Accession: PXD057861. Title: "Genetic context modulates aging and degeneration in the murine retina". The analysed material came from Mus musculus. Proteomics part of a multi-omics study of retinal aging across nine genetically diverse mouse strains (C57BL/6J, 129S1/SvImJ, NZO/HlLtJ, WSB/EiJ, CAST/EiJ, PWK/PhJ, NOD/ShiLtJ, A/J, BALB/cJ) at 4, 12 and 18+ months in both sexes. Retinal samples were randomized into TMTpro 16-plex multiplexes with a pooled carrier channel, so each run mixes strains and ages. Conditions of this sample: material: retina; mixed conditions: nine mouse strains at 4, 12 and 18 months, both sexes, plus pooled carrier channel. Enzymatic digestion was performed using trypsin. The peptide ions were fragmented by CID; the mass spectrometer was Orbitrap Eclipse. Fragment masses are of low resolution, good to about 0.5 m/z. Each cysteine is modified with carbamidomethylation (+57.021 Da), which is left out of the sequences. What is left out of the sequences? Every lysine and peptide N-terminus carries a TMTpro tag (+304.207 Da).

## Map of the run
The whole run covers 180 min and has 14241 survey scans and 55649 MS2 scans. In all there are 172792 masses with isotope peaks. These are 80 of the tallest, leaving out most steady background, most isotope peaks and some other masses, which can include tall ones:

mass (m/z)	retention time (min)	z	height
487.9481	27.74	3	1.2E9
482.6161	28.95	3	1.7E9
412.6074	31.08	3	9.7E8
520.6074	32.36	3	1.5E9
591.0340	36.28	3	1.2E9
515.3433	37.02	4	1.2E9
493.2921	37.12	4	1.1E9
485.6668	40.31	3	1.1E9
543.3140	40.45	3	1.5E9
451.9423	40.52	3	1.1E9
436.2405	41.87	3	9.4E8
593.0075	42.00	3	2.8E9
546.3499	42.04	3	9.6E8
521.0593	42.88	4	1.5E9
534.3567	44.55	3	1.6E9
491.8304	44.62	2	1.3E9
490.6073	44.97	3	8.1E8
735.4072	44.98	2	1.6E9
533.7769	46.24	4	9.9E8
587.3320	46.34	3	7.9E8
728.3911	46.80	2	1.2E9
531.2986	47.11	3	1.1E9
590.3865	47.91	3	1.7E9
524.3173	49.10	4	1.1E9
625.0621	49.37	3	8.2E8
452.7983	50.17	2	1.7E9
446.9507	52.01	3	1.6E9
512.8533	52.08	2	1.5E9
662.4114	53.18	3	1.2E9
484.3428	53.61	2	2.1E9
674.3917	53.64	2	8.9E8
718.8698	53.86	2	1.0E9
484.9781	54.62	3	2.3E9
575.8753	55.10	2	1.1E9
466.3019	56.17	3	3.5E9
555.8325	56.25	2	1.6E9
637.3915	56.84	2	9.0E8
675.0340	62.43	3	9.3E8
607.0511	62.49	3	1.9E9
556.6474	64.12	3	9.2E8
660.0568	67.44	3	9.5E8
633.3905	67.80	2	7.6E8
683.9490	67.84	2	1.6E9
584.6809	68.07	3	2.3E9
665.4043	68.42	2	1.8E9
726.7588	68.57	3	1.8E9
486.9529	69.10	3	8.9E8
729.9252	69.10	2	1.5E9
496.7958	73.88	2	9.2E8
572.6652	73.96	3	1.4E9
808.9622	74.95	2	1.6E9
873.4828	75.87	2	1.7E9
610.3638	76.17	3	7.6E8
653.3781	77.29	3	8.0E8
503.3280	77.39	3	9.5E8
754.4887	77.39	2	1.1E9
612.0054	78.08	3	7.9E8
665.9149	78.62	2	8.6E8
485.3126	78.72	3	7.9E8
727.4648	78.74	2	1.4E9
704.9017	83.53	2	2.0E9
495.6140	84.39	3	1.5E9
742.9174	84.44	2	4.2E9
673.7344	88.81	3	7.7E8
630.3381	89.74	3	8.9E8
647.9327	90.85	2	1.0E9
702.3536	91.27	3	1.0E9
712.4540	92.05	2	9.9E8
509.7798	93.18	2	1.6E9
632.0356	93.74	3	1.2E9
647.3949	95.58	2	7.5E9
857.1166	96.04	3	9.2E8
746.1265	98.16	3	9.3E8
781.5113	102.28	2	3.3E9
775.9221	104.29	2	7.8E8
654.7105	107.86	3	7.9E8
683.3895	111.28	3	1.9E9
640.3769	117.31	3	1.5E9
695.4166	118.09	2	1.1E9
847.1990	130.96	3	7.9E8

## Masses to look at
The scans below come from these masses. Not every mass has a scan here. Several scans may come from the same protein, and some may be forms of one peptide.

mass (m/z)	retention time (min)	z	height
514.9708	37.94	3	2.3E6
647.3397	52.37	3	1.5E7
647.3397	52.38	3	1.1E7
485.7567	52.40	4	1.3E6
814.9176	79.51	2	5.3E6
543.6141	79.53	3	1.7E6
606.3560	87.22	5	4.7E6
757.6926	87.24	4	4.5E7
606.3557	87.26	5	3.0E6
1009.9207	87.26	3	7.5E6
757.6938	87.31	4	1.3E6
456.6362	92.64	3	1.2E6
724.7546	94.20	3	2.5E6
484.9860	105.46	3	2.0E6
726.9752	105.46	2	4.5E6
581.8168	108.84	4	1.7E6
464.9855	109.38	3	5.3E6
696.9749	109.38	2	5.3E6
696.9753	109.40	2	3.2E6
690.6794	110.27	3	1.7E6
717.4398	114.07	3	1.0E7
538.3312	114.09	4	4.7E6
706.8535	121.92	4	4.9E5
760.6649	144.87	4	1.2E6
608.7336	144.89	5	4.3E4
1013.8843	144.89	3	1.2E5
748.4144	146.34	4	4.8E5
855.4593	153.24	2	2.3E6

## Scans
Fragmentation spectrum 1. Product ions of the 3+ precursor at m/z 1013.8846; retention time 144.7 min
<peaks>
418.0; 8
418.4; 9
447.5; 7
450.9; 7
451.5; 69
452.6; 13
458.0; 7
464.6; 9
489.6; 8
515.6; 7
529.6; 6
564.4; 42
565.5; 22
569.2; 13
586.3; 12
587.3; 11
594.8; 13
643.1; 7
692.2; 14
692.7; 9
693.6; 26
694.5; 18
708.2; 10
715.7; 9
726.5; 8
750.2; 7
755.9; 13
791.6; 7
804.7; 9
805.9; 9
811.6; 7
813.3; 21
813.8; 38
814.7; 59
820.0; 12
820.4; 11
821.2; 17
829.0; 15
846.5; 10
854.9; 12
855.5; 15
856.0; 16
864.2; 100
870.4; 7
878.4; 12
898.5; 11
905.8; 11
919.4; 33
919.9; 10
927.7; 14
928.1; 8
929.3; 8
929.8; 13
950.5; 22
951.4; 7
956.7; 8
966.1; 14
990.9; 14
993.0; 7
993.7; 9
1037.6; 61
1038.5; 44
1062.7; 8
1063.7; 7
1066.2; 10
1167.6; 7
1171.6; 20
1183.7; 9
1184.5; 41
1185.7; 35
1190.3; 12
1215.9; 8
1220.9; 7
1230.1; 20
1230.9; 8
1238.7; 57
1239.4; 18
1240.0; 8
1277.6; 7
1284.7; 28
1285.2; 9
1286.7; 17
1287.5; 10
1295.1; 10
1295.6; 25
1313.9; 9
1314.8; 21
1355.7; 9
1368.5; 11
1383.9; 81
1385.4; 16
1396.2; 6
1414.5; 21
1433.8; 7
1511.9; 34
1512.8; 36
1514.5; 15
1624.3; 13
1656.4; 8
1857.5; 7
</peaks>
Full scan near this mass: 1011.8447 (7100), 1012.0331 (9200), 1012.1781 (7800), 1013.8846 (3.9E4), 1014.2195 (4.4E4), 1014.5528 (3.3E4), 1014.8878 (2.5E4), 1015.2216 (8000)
Ion assignments: 451.5 y1; 564.4 y2; 693.6 y3; 821.2 y4; 950.5 y5; 1037.6 y6; 1184.5 y7; 1313.9 y8; 1414.5 y9; 829.0 y11^2+; 878.4 y12^2+; 418.4 b1; 586.3 b3; 814.7 b5; 927.7 b6; 1171.6 b8; 1284.7 b9; 1383.9 b10; 692.2 b10^2+; 1511.9 b11; 813.8 b12^2+; 864.2 b13^2+; 1238.7 b19^2+; 1295.1 b20^2+; 1167.6 y7-NH3; 854.9 b13-H2O^2+; 919.4 b14-H2O^2+; 452.6 y1 isotope; 951.4 y5 isotope; 1038.5 y6 isotope; 1185.7 y7 isotope; 1512.8 b11 isotope
Hits:
#1 LAPEVLEDLVQNTEFSEQELK - 99%

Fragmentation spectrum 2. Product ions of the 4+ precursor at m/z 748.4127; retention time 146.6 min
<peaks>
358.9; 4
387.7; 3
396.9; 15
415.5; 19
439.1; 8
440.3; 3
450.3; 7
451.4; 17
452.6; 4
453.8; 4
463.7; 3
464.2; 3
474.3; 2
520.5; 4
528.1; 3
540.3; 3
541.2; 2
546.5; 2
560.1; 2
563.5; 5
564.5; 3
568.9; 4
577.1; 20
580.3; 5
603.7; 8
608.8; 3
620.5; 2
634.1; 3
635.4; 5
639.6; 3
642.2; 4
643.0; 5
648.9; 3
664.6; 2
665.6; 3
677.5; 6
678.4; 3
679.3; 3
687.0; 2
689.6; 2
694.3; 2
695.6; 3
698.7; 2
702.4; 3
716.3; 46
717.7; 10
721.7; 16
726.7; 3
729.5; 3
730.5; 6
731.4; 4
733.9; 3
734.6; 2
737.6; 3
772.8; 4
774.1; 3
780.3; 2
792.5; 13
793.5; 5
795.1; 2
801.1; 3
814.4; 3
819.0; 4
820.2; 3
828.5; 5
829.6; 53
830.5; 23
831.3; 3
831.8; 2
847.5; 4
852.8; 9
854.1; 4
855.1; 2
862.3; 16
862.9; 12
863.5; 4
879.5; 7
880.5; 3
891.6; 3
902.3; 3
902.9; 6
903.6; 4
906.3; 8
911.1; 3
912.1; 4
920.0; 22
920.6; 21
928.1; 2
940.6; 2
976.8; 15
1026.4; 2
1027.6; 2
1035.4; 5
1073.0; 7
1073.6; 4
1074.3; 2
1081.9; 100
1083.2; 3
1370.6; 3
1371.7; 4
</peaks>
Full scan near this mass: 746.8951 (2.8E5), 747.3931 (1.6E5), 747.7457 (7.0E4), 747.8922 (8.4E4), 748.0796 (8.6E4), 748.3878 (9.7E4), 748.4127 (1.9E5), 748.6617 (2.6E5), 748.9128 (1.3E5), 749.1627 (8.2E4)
Ion assignments: 451.4 y1; 580.3 y2; 792.5 y4; 396.9 y4^2+; 906.3 y5; 862.3 y12^2+; 920.0 y13^2+; 976.8 y14^2+; 1081.9 y16^2+; 716.3 b4; 829.6 b5; 415.5 b5^2+; 577.1 b8^2+; 698.7 b4-H2O; 793.5 y4 isotope; 830.5 b5 isotope
Hits:
#1 QLGIIPLLDPEDVFTENPDEK - 99%

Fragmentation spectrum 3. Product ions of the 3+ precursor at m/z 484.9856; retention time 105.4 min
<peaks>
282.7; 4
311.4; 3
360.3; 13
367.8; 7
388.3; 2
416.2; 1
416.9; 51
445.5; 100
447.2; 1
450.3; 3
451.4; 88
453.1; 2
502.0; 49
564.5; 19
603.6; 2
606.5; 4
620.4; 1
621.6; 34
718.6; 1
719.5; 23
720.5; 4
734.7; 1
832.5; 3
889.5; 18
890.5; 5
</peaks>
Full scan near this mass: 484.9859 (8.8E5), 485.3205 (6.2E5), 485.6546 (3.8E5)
Ion assignments: 451.4 y1; 564.5 y2; 282.7 y2^2+; 621.6 y3; 311.4 y3^2+; 734.7 y4; 367.8 y4^2+; 606.5 b3; 719.5 b4; 360.3 b4^2+; 832.5 b5; 416.9 b5^2+; 889.5 b6; 445.5 b6^2+; 502.0 b7^2+; 603.6 y3-H2O; 720.5 b4 isotope; 890.5 b6 isotope
Hits:
#1 GPFLLGIK - 90%
#2 PFLGIGLK - 10%

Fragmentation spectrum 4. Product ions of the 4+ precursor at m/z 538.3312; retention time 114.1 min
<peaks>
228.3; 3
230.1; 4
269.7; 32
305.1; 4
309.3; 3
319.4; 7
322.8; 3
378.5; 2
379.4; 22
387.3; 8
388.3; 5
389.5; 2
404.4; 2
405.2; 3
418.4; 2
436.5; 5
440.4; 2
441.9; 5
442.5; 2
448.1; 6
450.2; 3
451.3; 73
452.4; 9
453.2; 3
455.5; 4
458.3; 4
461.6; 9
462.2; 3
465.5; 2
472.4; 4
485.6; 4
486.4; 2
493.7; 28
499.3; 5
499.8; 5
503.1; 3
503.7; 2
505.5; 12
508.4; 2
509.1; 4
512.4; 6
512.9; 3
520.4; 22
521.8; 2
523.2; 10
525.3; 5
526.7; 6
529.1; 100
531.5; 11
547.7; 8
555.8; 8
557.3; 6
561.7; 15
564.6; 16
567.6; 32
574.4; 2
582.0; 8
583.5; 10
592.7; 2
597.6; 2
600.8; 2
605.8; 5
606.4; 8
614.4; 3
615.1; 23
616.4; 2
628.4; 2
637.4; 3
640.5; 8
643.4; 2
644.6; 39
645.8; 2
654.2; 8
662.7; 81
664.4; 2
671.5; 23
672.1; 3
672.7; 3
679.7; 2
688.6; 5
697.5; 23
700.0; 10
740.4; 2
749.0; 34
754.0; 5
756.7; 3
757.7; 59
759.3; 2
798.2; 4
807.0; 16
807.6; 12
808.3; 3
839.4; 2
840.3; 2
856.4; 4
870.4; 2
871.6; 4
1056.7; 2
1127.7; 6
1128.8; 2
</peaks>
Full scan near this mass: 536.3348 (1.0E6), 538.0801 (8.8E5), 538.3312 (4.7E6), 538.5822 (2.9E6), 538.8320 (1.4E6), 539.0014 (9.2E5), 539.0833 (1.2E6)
Ion assignments: 451.3 y1; 269.7 y2^2+; 637.4 y3; 547.7 y8^2+; 583.5 y9^2+; 640.5 y10^2+; 697.5 y11^2+; 754.0 y12^2+; 418.4 b1; 531.5 b2; 644.6 b3; 379.4 b4^2+; 871.6 b5; 493.7 b6^2+; 1056.7 b7; 529.1 b7^2+; 1127.7 b8; 564.6 b8^2+; 615.1 b9^2+; 671.5 b10^2+; 700.0 b11^2+; 807.0 b13^2+; 662.7 b10-H2O^2+; 757.7 b4 or b12^2+; 452.4 y1 isotope; 1128.8 b8 isotope
Hits:
#1 LLLINNAATLGDVSK - 99%

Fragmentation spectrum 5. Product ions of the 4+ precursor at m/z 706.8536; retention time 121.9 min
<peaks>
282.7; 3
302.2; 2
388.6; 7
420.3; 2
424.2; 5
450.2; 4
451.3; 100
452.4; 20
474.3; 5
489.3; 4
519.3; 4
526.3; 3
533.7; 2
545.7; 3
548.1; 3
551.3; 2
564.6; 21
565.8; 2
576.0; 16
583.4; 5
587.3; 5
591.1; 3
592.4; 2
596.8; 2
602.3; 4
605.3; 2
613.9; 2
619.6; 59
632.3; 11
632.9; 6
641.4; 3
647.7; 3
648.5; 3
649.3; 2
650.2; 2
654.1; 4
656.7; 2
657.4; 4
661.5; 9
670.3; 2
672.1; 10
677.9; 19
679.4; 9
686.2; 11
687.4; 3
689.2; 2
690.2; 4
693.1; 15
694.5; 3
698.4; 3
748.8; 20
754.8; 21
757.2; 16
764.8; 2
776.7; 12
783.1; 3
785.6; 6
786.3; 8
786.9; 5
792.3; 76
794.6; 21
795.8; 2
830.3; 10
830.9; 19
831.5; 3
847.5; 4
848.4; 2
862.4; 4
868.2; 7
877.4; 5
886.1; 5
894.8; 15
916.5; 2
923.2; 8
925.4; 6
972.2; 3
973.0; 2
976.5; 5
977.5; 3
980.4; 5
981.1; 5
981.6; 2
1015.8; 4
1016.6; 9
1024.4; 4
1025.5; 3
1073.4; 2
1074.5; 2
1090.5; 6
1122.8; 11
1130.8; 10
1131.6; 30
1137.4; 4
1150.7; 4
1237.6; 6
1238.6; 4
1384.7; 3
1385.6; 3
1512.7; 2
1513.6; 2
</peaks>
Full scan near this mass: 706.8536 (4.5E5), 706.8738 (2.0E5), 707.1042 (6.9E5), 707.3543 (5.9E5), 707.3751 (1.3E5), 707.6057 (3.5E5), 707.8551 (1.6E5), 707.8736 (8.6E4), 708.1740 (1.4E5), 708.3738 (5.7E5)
Ion assignments: 451.3 y1; 564.6 y2; 679.4 y3; 794.6 y4; 868.2 y12^2+; 420.3 b1; 661.5 b3; 976.5 b6; 619.6 b8^2+; 693.1 b9^2+; 757.2 b10^2+; 830.9 b11^2+; 894.8 b12^2+; 923.2 b13^2+; 776.7 b4 or y4-H2O; 452.4 y1 isotope; 977.5 b6 isotope
Hits:
#1 DLQDAENFFQFQGDADDLK - 99%

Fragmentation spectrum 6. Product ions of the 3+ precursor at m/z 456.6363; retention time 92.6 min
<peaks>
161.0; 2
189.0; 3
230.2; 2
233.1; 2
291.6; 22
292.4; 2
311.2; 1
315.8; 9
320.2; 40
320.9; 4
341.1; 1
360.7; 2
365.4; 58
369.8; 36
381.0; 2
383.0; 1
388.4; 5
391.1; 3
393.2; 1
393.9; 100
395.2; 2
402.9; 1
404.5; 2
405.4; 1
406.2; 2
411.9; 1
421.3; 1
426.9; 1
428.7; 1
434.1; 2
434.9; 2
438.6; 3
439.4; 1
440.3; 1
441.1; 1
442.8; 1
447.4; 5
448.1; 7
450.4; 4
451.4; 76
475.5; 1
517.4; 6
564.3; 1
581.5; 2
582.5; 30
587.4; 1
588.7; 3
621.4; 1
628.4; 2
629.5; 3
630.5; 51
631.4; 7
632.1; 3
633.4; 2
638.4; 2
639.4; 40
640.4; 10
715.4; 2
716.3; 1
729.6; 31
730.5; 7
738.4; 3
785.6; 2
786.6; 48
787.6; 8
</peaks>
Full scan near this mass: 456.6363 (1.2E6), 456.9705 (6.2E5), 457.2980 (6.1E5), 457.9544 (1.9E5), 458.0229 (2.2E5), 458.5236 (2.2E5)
Ion assignments: 451.4 y1; 582.5 y2; 291.6 y2^2+; 639.4 y3; 320.2 y3^2+; 738.4 y4; 369.8 y4^2+; 517.4 b2; 630.5 b3; 315.8 b3^2+; 729.6 b4; 365.4 b4^2+; 786.6 b5; 393.9 b5^2+; 631.4 b3 isotope; 640.4 y3 isotope; 730.5 b4 isotope; 787.6 b5 isotope
Hits:
#1 VLIVGMK - 99%

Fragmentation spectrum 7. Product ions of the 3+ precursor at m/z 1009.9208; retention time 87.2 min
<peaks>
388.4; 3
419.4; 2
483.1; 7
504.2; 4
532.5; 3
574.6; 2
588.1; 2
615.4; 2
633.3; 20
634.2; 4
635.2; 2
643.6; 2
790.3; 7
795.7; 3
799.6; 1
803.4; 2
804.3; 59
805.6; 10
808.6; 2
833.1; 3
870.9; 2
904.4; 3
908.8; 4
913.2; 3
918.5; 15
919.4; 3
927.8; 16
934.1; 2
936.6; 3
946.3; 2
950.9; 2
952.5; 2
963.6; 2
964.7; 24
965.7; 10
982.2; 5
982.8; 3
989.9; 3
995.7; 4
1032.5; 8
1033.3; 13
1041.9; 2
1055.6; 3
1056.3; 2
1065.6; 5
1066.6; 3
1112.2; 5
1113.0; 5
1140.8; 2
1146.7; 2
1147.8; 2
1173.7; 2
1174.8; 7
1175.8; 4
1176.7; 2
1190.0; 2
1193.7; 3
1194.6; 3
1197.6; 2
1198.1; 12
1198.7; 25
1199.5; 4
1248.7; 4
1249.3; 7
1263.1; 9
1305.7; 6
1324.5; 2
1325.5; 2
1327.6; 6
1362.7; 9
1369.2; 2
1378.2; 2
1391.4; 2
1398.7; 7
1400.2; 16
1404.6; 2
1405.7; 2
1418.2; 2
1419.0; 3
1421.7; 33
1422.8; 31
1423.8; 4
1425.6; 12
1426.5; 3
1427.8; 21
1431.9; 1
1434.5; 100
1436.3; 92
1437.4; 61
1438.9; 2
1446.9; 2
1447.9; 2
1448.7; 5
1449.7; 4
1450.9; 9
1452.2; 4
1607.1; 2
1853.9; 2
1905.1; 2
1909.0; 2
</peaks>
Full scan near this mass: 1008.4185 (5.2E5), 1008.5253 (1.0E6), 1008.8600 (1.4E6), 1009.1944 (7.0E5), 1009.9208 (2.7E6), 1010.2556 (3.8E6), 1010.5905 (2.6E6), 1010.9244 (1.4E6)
Ion assignments: 504.2 y4; 633.3 y5; 918.5 y8; 1065.6 y9; 1193.7 y10; 1421.7 y12; 927.8 y13^2+; 1032.5 y15^2+; 1248.7 y16^2+; 419.4 b1; 532.5 b2; 964.7 b3; 483.1 b3^2+; 1174.8 b5; 804.3 b6^2+; 982.2 b9^2+; 1055.6 b10^2+; 1112.2 b11^2+; 1140.8 b12^2+; 1198.7 b13^2+; 1263.1 b14^2+; 634.2 y5 isotope; 919.4 y8 isotope; 965.7 b3 isotope; 1066.6 y9 isotope; 1175.8 b5 isotope; 1422.8 y12 isotope
Hits:
#1 NLKPIKPMQFLGDEETVR - 99%

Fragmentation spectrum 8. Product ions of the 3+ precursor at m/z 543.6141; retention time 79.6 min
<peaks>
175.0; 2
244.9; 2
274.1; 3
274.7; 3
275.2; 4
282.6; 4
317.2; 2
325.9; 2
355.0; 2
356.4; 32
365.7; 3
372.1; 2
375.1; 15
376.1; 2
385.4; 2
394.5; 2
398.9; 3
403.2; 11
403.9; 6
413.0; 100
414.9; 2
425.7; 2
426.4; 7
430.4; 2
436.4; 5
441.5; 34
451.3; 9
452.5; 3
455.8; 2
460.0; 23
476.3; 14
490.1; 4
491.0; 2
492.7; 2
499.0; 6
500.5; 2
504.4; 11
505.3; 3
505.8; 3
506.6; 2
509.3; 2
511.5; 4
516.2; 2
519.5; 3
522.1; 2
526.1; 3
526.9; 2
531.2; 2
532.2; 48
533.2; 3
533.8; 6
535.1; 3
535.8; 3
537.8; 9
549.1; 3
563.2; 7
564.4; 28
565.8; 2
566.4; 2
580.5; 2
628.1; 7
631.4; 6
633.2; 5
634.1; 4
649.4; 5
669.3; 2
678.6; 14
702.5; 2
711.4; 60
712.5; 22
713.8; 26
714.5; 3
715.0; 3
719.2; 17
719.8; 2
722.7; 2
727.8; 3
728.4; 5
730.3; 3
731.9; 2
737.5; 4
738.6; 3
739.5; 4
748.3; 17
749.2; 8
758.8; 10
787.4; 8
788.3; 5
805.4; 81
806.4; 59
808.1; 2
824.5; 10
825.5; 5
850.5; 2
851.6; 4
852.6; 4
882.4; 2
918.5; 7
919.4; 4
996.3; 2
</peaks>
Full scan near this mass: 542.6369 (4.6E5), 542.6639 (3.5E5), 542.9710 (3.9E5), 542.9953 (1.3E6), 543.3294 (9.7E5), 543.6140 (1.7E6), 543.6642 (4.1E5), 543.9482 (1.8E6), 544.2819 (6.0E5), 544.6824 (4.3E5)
Compared with scan 7, the neutral mass is about 1398.92 Da lighter. Shared peaks include that scan's y4 and y8. Shifted by that mass, divided by the ion's charge: scan 7's b10^2+ to 356.4 (b3^2+ here), b11^2+ to 413.0 (b4^2+ here), b12^2+ to 441.5 (b5^2+ here).
Ion assignments: 274.1 y2; 504.4 y4; 748.3 y6; 805.4 y7; 403.2 y7^2+; 918.5 y8; 460.0 y8^2+; 436.4 b1; 564.4 b2; 711.4 b3; 356.4 b3^2+; 824.5 b4; 413.0 b4^2+; 441.5 b5^2+; 678.6 b9^2+; 719.2 b10-H2O^2+; 375.1 y6^2+ or y3; 537.8 precursor-H2O^3+; 505.3 y4 isotope; 712.5 b3 isotope; 749.2 y6 isotope; 825.5 b4 isotope; 919.4 y8 isotope
Hits:
#1 MQFLGDEETVR - 99%

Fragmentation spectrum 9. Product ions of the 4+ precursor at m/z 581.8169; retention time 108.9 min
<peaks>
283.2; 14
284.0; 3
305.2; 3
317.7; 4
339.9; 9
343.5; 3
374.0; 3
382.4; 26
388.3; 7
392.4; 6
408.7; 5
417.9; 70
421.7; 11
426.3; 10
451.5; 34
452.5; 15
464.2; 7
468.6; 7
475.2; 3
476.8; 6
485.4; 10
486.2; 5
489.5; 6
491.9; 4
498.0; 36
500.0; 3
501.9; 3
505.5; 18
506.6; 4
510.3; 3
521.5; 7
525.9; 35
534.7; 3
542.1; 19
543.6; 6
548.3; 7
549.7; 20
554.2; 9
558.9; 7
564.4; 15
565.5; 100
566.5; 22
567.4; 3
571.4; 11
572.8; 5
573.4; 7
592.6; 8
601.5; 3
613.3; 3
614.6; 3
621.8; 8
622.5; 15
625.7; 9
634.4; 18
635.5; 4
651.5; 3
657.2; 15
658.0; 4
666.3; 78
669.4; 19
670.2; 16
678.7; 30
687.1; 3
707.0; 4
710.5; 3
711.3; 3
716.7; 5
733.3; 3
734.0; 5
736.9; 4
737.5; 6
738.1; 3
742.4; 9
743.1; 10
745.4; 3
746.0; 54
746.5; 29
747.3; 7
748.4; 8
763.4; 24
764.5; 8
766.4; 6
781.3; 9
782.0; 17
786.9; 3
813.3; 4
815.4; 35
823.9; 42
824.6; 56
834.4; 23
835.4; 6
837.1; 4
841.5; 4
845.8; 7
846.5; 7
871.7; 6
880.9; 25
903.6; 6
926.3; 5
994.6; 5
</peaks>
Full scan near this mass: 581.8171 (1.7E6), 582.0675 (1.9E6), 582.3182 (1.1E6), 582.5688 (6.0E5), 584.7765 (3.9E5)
Ion assignments: 451.5 y1; 565.5 y2; 339.9 y3^2+; 421.7 y4^2+; 485.4 y5^2+; 542.1 y6^2+; 666.3 y8^2+; 746.0 y9^2+; 392.4 b1; 505.5 b2; 634.4 b3; 763.4 b4; 834.4 b5; 994.6 b6; 498.0 b6^2+; 571.4 b7^2+; 742.4 b10^2+; 823.9 b11^2+; 880.9 b12^2+; 669.4 b9-H2O^2+; 678.7 y3 or b9^2+; 506.6 b2 isotope; 566.5 y2 isotope; 635.5 b3 isotope; 764.5 b4 isotope; 835.4 b5 isotope
Hits:
#1 SIEEACFTLQYLNK - 99%

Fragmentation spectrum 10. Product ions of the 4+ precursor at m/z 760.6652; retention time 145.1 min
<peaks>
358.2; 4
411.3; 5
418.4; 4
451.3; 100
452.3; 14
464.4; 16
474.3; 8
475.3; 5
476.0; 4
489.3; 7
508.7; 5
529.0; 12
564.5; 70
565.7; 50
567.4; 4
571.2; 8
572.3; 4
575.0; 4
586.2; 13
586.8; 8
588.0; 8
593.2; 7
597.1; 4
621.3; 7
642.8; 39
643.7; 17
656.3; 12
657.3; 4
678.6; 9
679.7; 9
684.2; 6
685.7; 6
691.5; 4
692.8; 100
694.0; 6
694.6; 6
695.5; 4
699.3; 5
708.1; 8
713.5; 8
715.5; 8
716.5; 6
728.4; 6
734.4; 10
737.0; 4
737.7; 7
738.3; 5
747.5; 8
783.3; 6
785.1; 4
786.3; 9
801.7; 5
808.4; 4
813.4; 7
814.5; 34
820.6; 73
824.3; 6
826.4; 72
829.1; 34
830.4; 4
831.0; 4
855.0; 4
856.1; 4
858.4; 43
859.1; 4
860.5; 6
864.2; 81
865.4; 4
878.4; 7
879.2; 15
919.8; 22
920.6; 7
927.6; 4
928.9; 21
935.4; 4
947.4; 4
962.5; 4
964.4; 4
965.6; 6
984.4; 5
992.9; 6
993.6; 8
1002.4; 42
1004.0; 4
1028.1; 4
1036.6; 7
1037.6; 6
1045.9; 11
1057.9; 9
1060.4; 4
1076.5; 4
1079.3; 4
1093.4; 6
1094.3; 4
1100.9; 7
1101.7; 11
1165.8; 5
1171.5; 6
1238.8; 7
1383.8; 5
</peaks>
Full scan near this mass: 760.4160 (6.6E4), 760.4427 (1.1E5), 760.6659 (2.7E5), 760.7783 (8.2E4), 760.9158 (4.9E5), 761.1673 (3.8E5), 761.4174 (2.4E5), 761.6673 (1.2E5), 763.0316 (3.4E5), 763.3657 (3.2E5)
The same neutral mass as scan 1, at another charge and at about the same time. Shared peaks include that scan's b1, b5, b6, b10, b13^2+, y1, y2 and y11^2+.
Ion assignments: 451.3 y1; 564.5 y2; 829.1 y11^2+; 418.4 b1; 489.3 b2; 715.5 b4; 814.5 b5; 927.6 b6; 464.4 b6^2+; 529.0 b7^2+; 1383.8 b10; 692.8 b10^2+; 864.2 b13^2+; 928.9 b14^2+; 1002.4 b15^2+; 1045.9 b16^2+; 747.5 b11-H2O^2+; 919.8 b14-H2O^2+; 452.3 y1 isotope
Hits:
#1 LAPEVLEDLVQNTEFSEQELK - 99%

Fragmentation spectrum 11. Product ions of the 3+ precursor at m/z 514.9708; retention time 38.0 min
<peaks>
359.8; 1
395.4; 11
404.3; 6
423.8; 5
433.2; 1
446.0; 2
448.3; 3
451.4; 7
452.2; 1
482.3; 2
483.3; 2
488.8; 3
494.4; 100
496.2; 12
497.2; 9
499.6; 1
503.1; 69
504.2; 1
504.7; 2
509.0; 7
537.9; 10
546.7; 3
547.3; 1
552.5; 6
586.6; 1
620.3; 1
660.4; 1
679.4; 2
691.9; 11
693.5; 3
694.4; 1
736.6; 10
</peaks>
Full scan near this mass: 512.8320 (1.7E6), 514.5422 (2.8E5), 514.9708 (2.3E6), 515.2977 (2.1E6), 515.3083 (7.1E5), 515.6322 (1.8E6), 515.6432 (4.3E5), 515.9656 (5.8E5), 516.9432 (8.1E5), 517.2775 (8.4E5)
Ion assignments: 451.4 y1; 552.5 y2; 404.3 y5^2+; 483.3 y7^2+; 736.6 b5; 496.2 b8^2+; 693.5 y4-NH3; 395.4 y5-H2O^2+; 423.8 y6-H2O^2+; 537.9 b9-H2O^2+; 452.2 y1 isotope; 694.4 y4-NH3 isotope
Hits:
#1 TATTGPGTTK - 99%

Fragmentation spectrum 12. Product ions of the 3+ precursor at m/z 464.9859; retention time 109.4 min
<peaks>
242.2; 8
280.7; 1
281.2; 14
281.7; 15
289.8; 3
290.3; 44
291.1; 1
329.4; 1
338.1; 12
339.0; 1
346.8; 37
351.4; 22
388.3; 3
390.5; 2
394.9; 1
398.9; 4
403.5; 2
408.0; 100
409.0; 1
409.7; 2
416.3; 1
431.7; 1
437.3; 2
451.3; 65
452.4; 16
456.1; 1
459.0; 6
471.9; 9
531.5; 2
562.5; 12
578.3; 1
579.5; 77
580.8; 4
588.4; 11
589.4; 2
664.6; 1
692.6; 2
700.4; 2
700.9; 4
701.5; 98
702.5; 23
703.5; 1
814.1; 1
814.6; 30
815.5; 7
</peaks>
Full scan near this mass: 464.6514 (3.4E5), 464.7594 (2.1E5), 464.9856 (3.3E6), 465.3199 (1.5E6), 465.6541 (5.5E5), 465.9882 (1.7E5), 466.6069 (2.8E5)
Ion assignments: 451.3 y1; 579.5 y2; 290.3 y2^2+; 346.8 y3^2+; 531.5 b2; 588.4 b3; 701.5 b4; 351.4 b4^2+; 814.6 b5; 408.0 b5^2+; 471.9 b6^2+; 398.9 b5-H2O^2+; 459.0 precursor-H2O^3+; 452.4 y1 isotope; 589.4 b3 isotope; 702.5 b4 isotope; 815.5 b5 isotope
Hits:
#1 LLGLLQK - 95%

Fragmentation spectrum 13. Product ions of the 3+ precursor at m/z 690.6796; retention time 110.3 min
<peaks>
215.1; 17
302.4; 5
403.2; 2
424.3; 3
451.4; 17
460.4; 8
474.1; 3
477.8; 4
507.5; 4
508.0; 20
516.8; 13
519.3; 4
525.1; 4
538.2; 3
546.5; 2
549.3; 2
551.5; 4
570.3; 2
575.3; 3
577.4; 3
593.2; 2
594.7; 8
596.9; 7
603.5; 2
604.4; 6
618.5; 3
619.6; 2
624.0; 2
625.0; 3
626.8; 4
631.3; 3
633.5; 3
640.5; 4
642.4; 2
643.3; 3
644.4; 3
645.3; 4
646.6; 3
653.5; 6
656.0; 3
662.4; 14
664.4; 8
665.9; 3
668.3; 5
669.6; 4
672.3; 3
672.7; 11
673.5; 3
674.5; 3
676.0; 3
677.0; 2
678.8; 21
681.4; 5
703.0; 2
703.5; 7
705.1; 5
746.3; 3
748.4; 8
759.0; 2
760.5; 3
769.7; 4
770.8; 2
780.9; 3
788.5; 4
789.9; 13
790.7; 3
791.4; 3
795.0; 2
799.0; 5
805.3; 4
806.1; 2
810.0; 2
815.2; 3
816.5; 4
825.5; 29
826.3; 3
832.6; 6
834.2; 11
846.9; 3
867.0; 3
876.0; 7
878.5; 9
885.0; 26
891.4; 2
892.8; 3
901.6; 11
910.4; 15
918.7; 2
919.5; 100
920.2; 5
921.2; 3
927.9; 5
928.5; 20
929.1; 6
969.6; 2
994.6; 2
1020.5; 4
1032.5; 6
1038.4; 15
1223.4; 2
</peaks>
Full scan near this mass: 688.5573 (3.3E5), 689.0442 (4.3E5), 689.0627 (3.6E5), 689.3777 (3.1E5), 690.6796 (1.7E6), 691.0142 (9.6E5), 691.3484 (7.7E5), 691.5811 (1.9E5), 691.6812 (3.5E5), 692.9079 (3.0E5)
Ion assignments: 215.1 y2; 662.4 y7; 791.4 y8; 878.5 y9; 1038.4 y10; 604.4 b3; 703.5 b4; 832.6 b5; 460.4 b6^2+; 516.8 b7^2+; 885.0 b14^2+; 928.5 b15^2+; 644.4 y7-H2O; 901.6 b6-H2O; 825.5 b13-H2O^2+; 919.5 b6 or b15-H2O^2+
Hits:
#1 ADIVESLCSESTATSPV - 99%

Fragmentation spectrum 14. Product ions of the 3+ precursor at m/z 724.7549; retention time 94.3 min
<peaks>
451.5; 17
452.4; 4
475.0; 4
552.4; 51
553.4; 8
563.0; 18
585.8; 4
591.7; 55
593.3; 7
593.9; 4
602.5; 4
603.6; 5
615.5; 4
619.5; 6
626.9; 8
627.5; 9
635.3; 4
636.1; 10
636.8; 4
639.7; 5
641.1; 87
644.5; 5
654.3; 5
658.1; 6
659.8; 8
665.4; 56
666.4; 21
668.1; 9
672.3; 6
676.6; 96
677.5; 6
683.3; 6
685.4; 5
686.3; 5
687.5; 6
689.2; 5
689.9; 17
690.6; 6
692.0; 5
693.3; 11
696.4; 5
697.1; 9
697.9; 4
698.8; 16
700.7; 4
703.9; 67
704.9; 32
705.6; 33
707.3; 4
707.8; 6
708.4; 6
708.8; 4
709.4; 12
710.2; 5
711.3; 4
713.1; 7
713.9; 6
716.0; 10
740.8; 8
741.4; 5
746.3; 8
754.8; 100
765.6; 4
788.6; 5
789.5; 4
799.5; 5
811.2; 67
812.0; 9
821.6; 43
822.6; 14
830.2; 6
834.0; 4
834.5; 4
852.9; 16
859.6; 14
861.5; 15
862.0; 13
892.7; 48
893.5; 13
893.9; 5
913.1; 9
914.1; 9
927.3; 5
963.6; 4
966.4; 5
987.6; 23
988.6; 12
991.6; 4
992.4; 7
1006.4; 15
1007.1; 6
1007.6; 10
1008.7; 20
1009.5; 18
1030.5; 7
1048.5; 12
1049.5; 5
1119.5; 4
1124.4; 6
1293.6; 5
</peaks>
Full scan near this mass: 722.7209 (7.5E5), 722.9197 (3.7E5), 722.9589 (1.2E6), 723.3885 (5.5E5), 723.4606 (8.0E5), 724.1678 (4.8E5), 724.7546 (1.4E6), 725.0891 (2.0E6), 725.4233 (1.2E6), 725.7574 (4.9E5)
Ion assignments: 451.5 y1; 552.4 y2; 665.4 y3; 821.6 y5; 892.7 y6; 991.6 y7; 1048.5 y8; 859.6 b4; 987.6 b5; 563.0 b6^2+; 591.7 b7^2+; 641.1 b8^2+; 676.6 b9^2+; 754.8 b11^2+; 811.2 b12^2+; 861.5 b13^2+; 452.4 y1 isotope; 553.4 y2 isotope; 666.4 y3 isotope; 822.6 y5 isotope; 893.5 y6 isotope; 988.6 b5 isotope; 1049.5 y8 isotope
Hits:
#1 MYFIQHGVAGVITK - 99%

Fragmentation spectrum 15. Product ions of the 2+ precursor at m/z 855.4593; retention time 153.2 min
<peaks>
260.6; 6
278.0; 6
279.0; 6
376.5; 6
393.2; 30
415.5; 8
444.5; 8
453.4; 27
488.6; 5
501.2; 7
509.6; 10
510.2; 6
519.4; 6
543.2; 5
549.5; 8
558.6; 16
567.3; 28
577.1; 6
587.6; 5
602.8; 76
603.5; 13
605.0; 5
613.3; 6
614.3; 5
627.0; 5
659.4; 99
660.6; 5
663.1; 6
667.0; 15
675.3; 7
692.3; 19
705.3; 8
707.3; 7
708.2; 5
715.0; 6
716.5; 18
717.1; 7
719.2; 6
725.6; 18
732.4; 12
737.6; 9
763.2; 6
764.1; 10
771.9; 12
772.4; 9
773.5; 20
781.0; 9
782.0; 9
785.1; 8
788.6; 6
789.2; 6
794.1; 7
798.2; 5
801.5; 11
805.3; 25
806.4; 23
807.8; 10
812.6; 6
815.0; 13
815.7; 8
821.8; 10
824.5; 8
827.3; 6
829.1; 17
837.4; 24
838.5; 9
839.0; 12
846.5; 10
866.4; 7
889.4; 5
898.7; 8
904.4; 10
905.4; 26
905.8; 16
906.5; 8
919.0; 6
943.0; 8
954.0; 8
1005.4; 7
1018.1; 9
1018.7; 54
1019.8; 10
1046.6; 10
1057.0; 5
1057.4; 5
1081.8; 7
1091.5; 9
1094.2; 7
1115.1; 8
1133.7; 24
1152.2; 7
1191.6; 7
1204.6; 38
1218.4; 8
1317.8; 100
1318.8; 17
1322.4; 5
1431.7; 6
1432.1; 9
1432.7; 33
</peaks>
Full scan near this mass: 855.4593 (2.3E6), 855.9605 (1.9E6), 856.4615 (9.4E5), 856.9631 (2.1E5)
Ion assignments: 278.0 y2; 393.2 y3; 577.1 y5; 692.3 y6; 805.3 y7; 904.4 y8; 1005.4 y9; 1191.6 y10; 519.4 b2; 705.3 b3; 905.4 b5; 1018.7 b6; 1133.7 b7; 1204.6 b8; 1317.8 b9; 1432.7 b10; 675.3 y6-NH3; 501.2 b2-H2O; 788.6 b4-H2O; 846.5 precursor-H2O^2+; 1019.8 b6 isotope; 1318.8 b9 isotope
Hits:
#1 TLWTVLDAIDQM - 99%

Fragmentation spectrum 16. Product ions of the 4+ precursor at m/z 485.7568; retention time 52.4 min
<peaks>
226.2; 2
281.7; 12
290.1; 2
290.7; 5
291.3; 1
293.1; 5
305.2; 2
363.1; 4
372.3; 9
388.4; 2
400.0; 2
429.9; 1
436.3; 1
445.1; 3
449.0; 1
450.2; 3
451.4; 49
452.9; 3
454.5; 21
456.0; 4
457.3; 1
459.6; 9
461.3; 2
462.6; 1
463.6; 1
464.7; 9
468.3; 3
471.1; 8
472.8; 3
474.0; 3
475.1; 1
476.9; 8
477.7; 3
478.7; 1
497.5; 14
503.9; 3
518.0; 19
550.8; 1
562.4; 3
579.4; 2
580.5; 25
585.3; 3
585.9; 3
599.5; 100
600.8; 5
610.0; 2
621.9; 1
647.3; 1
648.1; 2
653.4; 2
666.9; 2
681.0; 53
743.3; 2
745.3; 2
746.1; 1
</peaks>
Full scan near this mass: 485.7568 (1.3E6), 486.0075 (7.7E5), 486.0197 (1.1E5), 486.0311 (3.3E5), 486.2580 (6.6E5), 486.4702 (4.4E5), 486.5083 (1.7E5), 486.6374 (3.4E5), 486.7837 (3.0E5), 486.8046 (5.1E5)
Ion assignments: 451.4 y1; 226.2 y1^2+; 580.5 y2; 290.7 y2^2+; 372.3 y3^2+; 518.0 b7^2+; 599.5 b8^2+; 681.0 b9^2+; 562.4 y2-H2O
Hits:
#1 THDVGGYYYEK - 95%

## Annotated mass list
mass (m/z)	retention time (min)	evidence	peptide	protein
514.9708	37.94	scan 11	TATTGPGTTK	a variant or close relative of Map1b
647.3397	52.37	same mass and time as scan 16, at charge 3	THDVGGYYYEK	Map1b
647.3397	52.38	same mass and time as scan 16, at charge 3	THDVGGYYYEK	Map1b
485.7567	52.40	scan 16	THDVGGYYYEK	Map1b
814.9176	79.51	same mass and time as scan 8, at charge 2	MQFLGDEETVR	Pgam1
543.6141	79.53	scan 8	MQFLGDEETVR	Pgam1
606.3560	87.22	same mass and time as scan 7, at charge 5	NLKPIKPMQFLGDEETVR	Pgam1
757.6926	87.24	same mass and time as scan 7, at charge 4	NLKPIKPMQFLGDEETVR	Pgam1
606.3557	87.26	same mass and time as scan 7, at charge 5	NLKPIKPMQFLGDEETVR	Pgam1
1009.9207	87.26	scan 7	NLKPIKPMQFLGDEETVR	Pgam1
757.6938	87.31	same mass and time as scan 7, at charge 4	NLKPIKPMQFLGDEETVR	Pgam1
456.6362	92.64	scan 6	VLIVGMK	Sae1
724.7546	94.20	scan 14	MYFIQHGVAGVITK	Hcn1
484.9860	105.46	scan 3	GPFLLGIK	Aco1
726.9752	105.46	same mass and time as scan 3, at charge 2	GPFLLGIK	Aco1
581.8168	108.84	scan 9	SIEEACFTLQYLNK	Map1b
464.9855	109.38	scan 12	LLGLLQK	Spr
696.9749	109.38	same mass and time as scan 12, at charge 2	LLGLLQK	Spr
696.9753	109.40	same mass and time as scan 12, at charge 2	LLGLLQK	Spr
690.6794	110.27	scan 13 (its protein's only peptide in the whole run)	ADIVESLCSESTATSPV	Ngfr (rests on one peptide)
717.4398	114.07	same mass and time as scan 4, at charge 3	LLLINNAATLGDVSK	Spr
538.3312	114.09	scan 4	LLLINNAATLGDVSK	Spr
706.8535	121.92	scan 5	DLQDAENFFQFQGDADDLK	Sptb
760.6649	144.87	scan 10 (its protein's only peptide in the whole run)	LAPEVLEDLVQNTEFSEQELK	Hpcal4 (rests on one peptide)
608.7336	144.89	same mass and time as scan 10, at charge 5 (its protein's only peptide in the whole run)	LAPEVLEDLVQNTEFSEQELK	Hpcal4 (rests on one peptide)
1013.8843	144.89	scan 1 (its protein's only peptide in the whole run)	LAPEVLEDLVQNTEFSEQELK	Hpcal4 (rests on one peptide)
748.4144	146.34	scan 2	QLGIIPLLDPEDVFTENPDEK	Sptb
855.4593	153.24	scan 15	TLWTVLDAIDQM	Pgam1

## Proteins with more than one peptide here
- Scans 2 and 5: 2 peptides of Spectrin beta chain, erythrocytic (Sptb, P15508). These scans cover residues 244-264 and 730-748 of its 2128 residues.
- Scans 4 and 12: 2 peptides of Sepiapterin reductase (Spr, Q64105). These scans cover residues 96-110 and 242-248 of its 261 residues.
- Scans 7, 8 and 15: 3 peptides of Phosphoglycerate mutase 1 (Pgam1, Q9DBJ1). These scans cover residues 66-77 and 223-240 of its 254 residues.
- Scans 9, 11 and 16: 3 peptides of Microtubule-associated protein 1B (Map1b, P14873) or of its close relatives.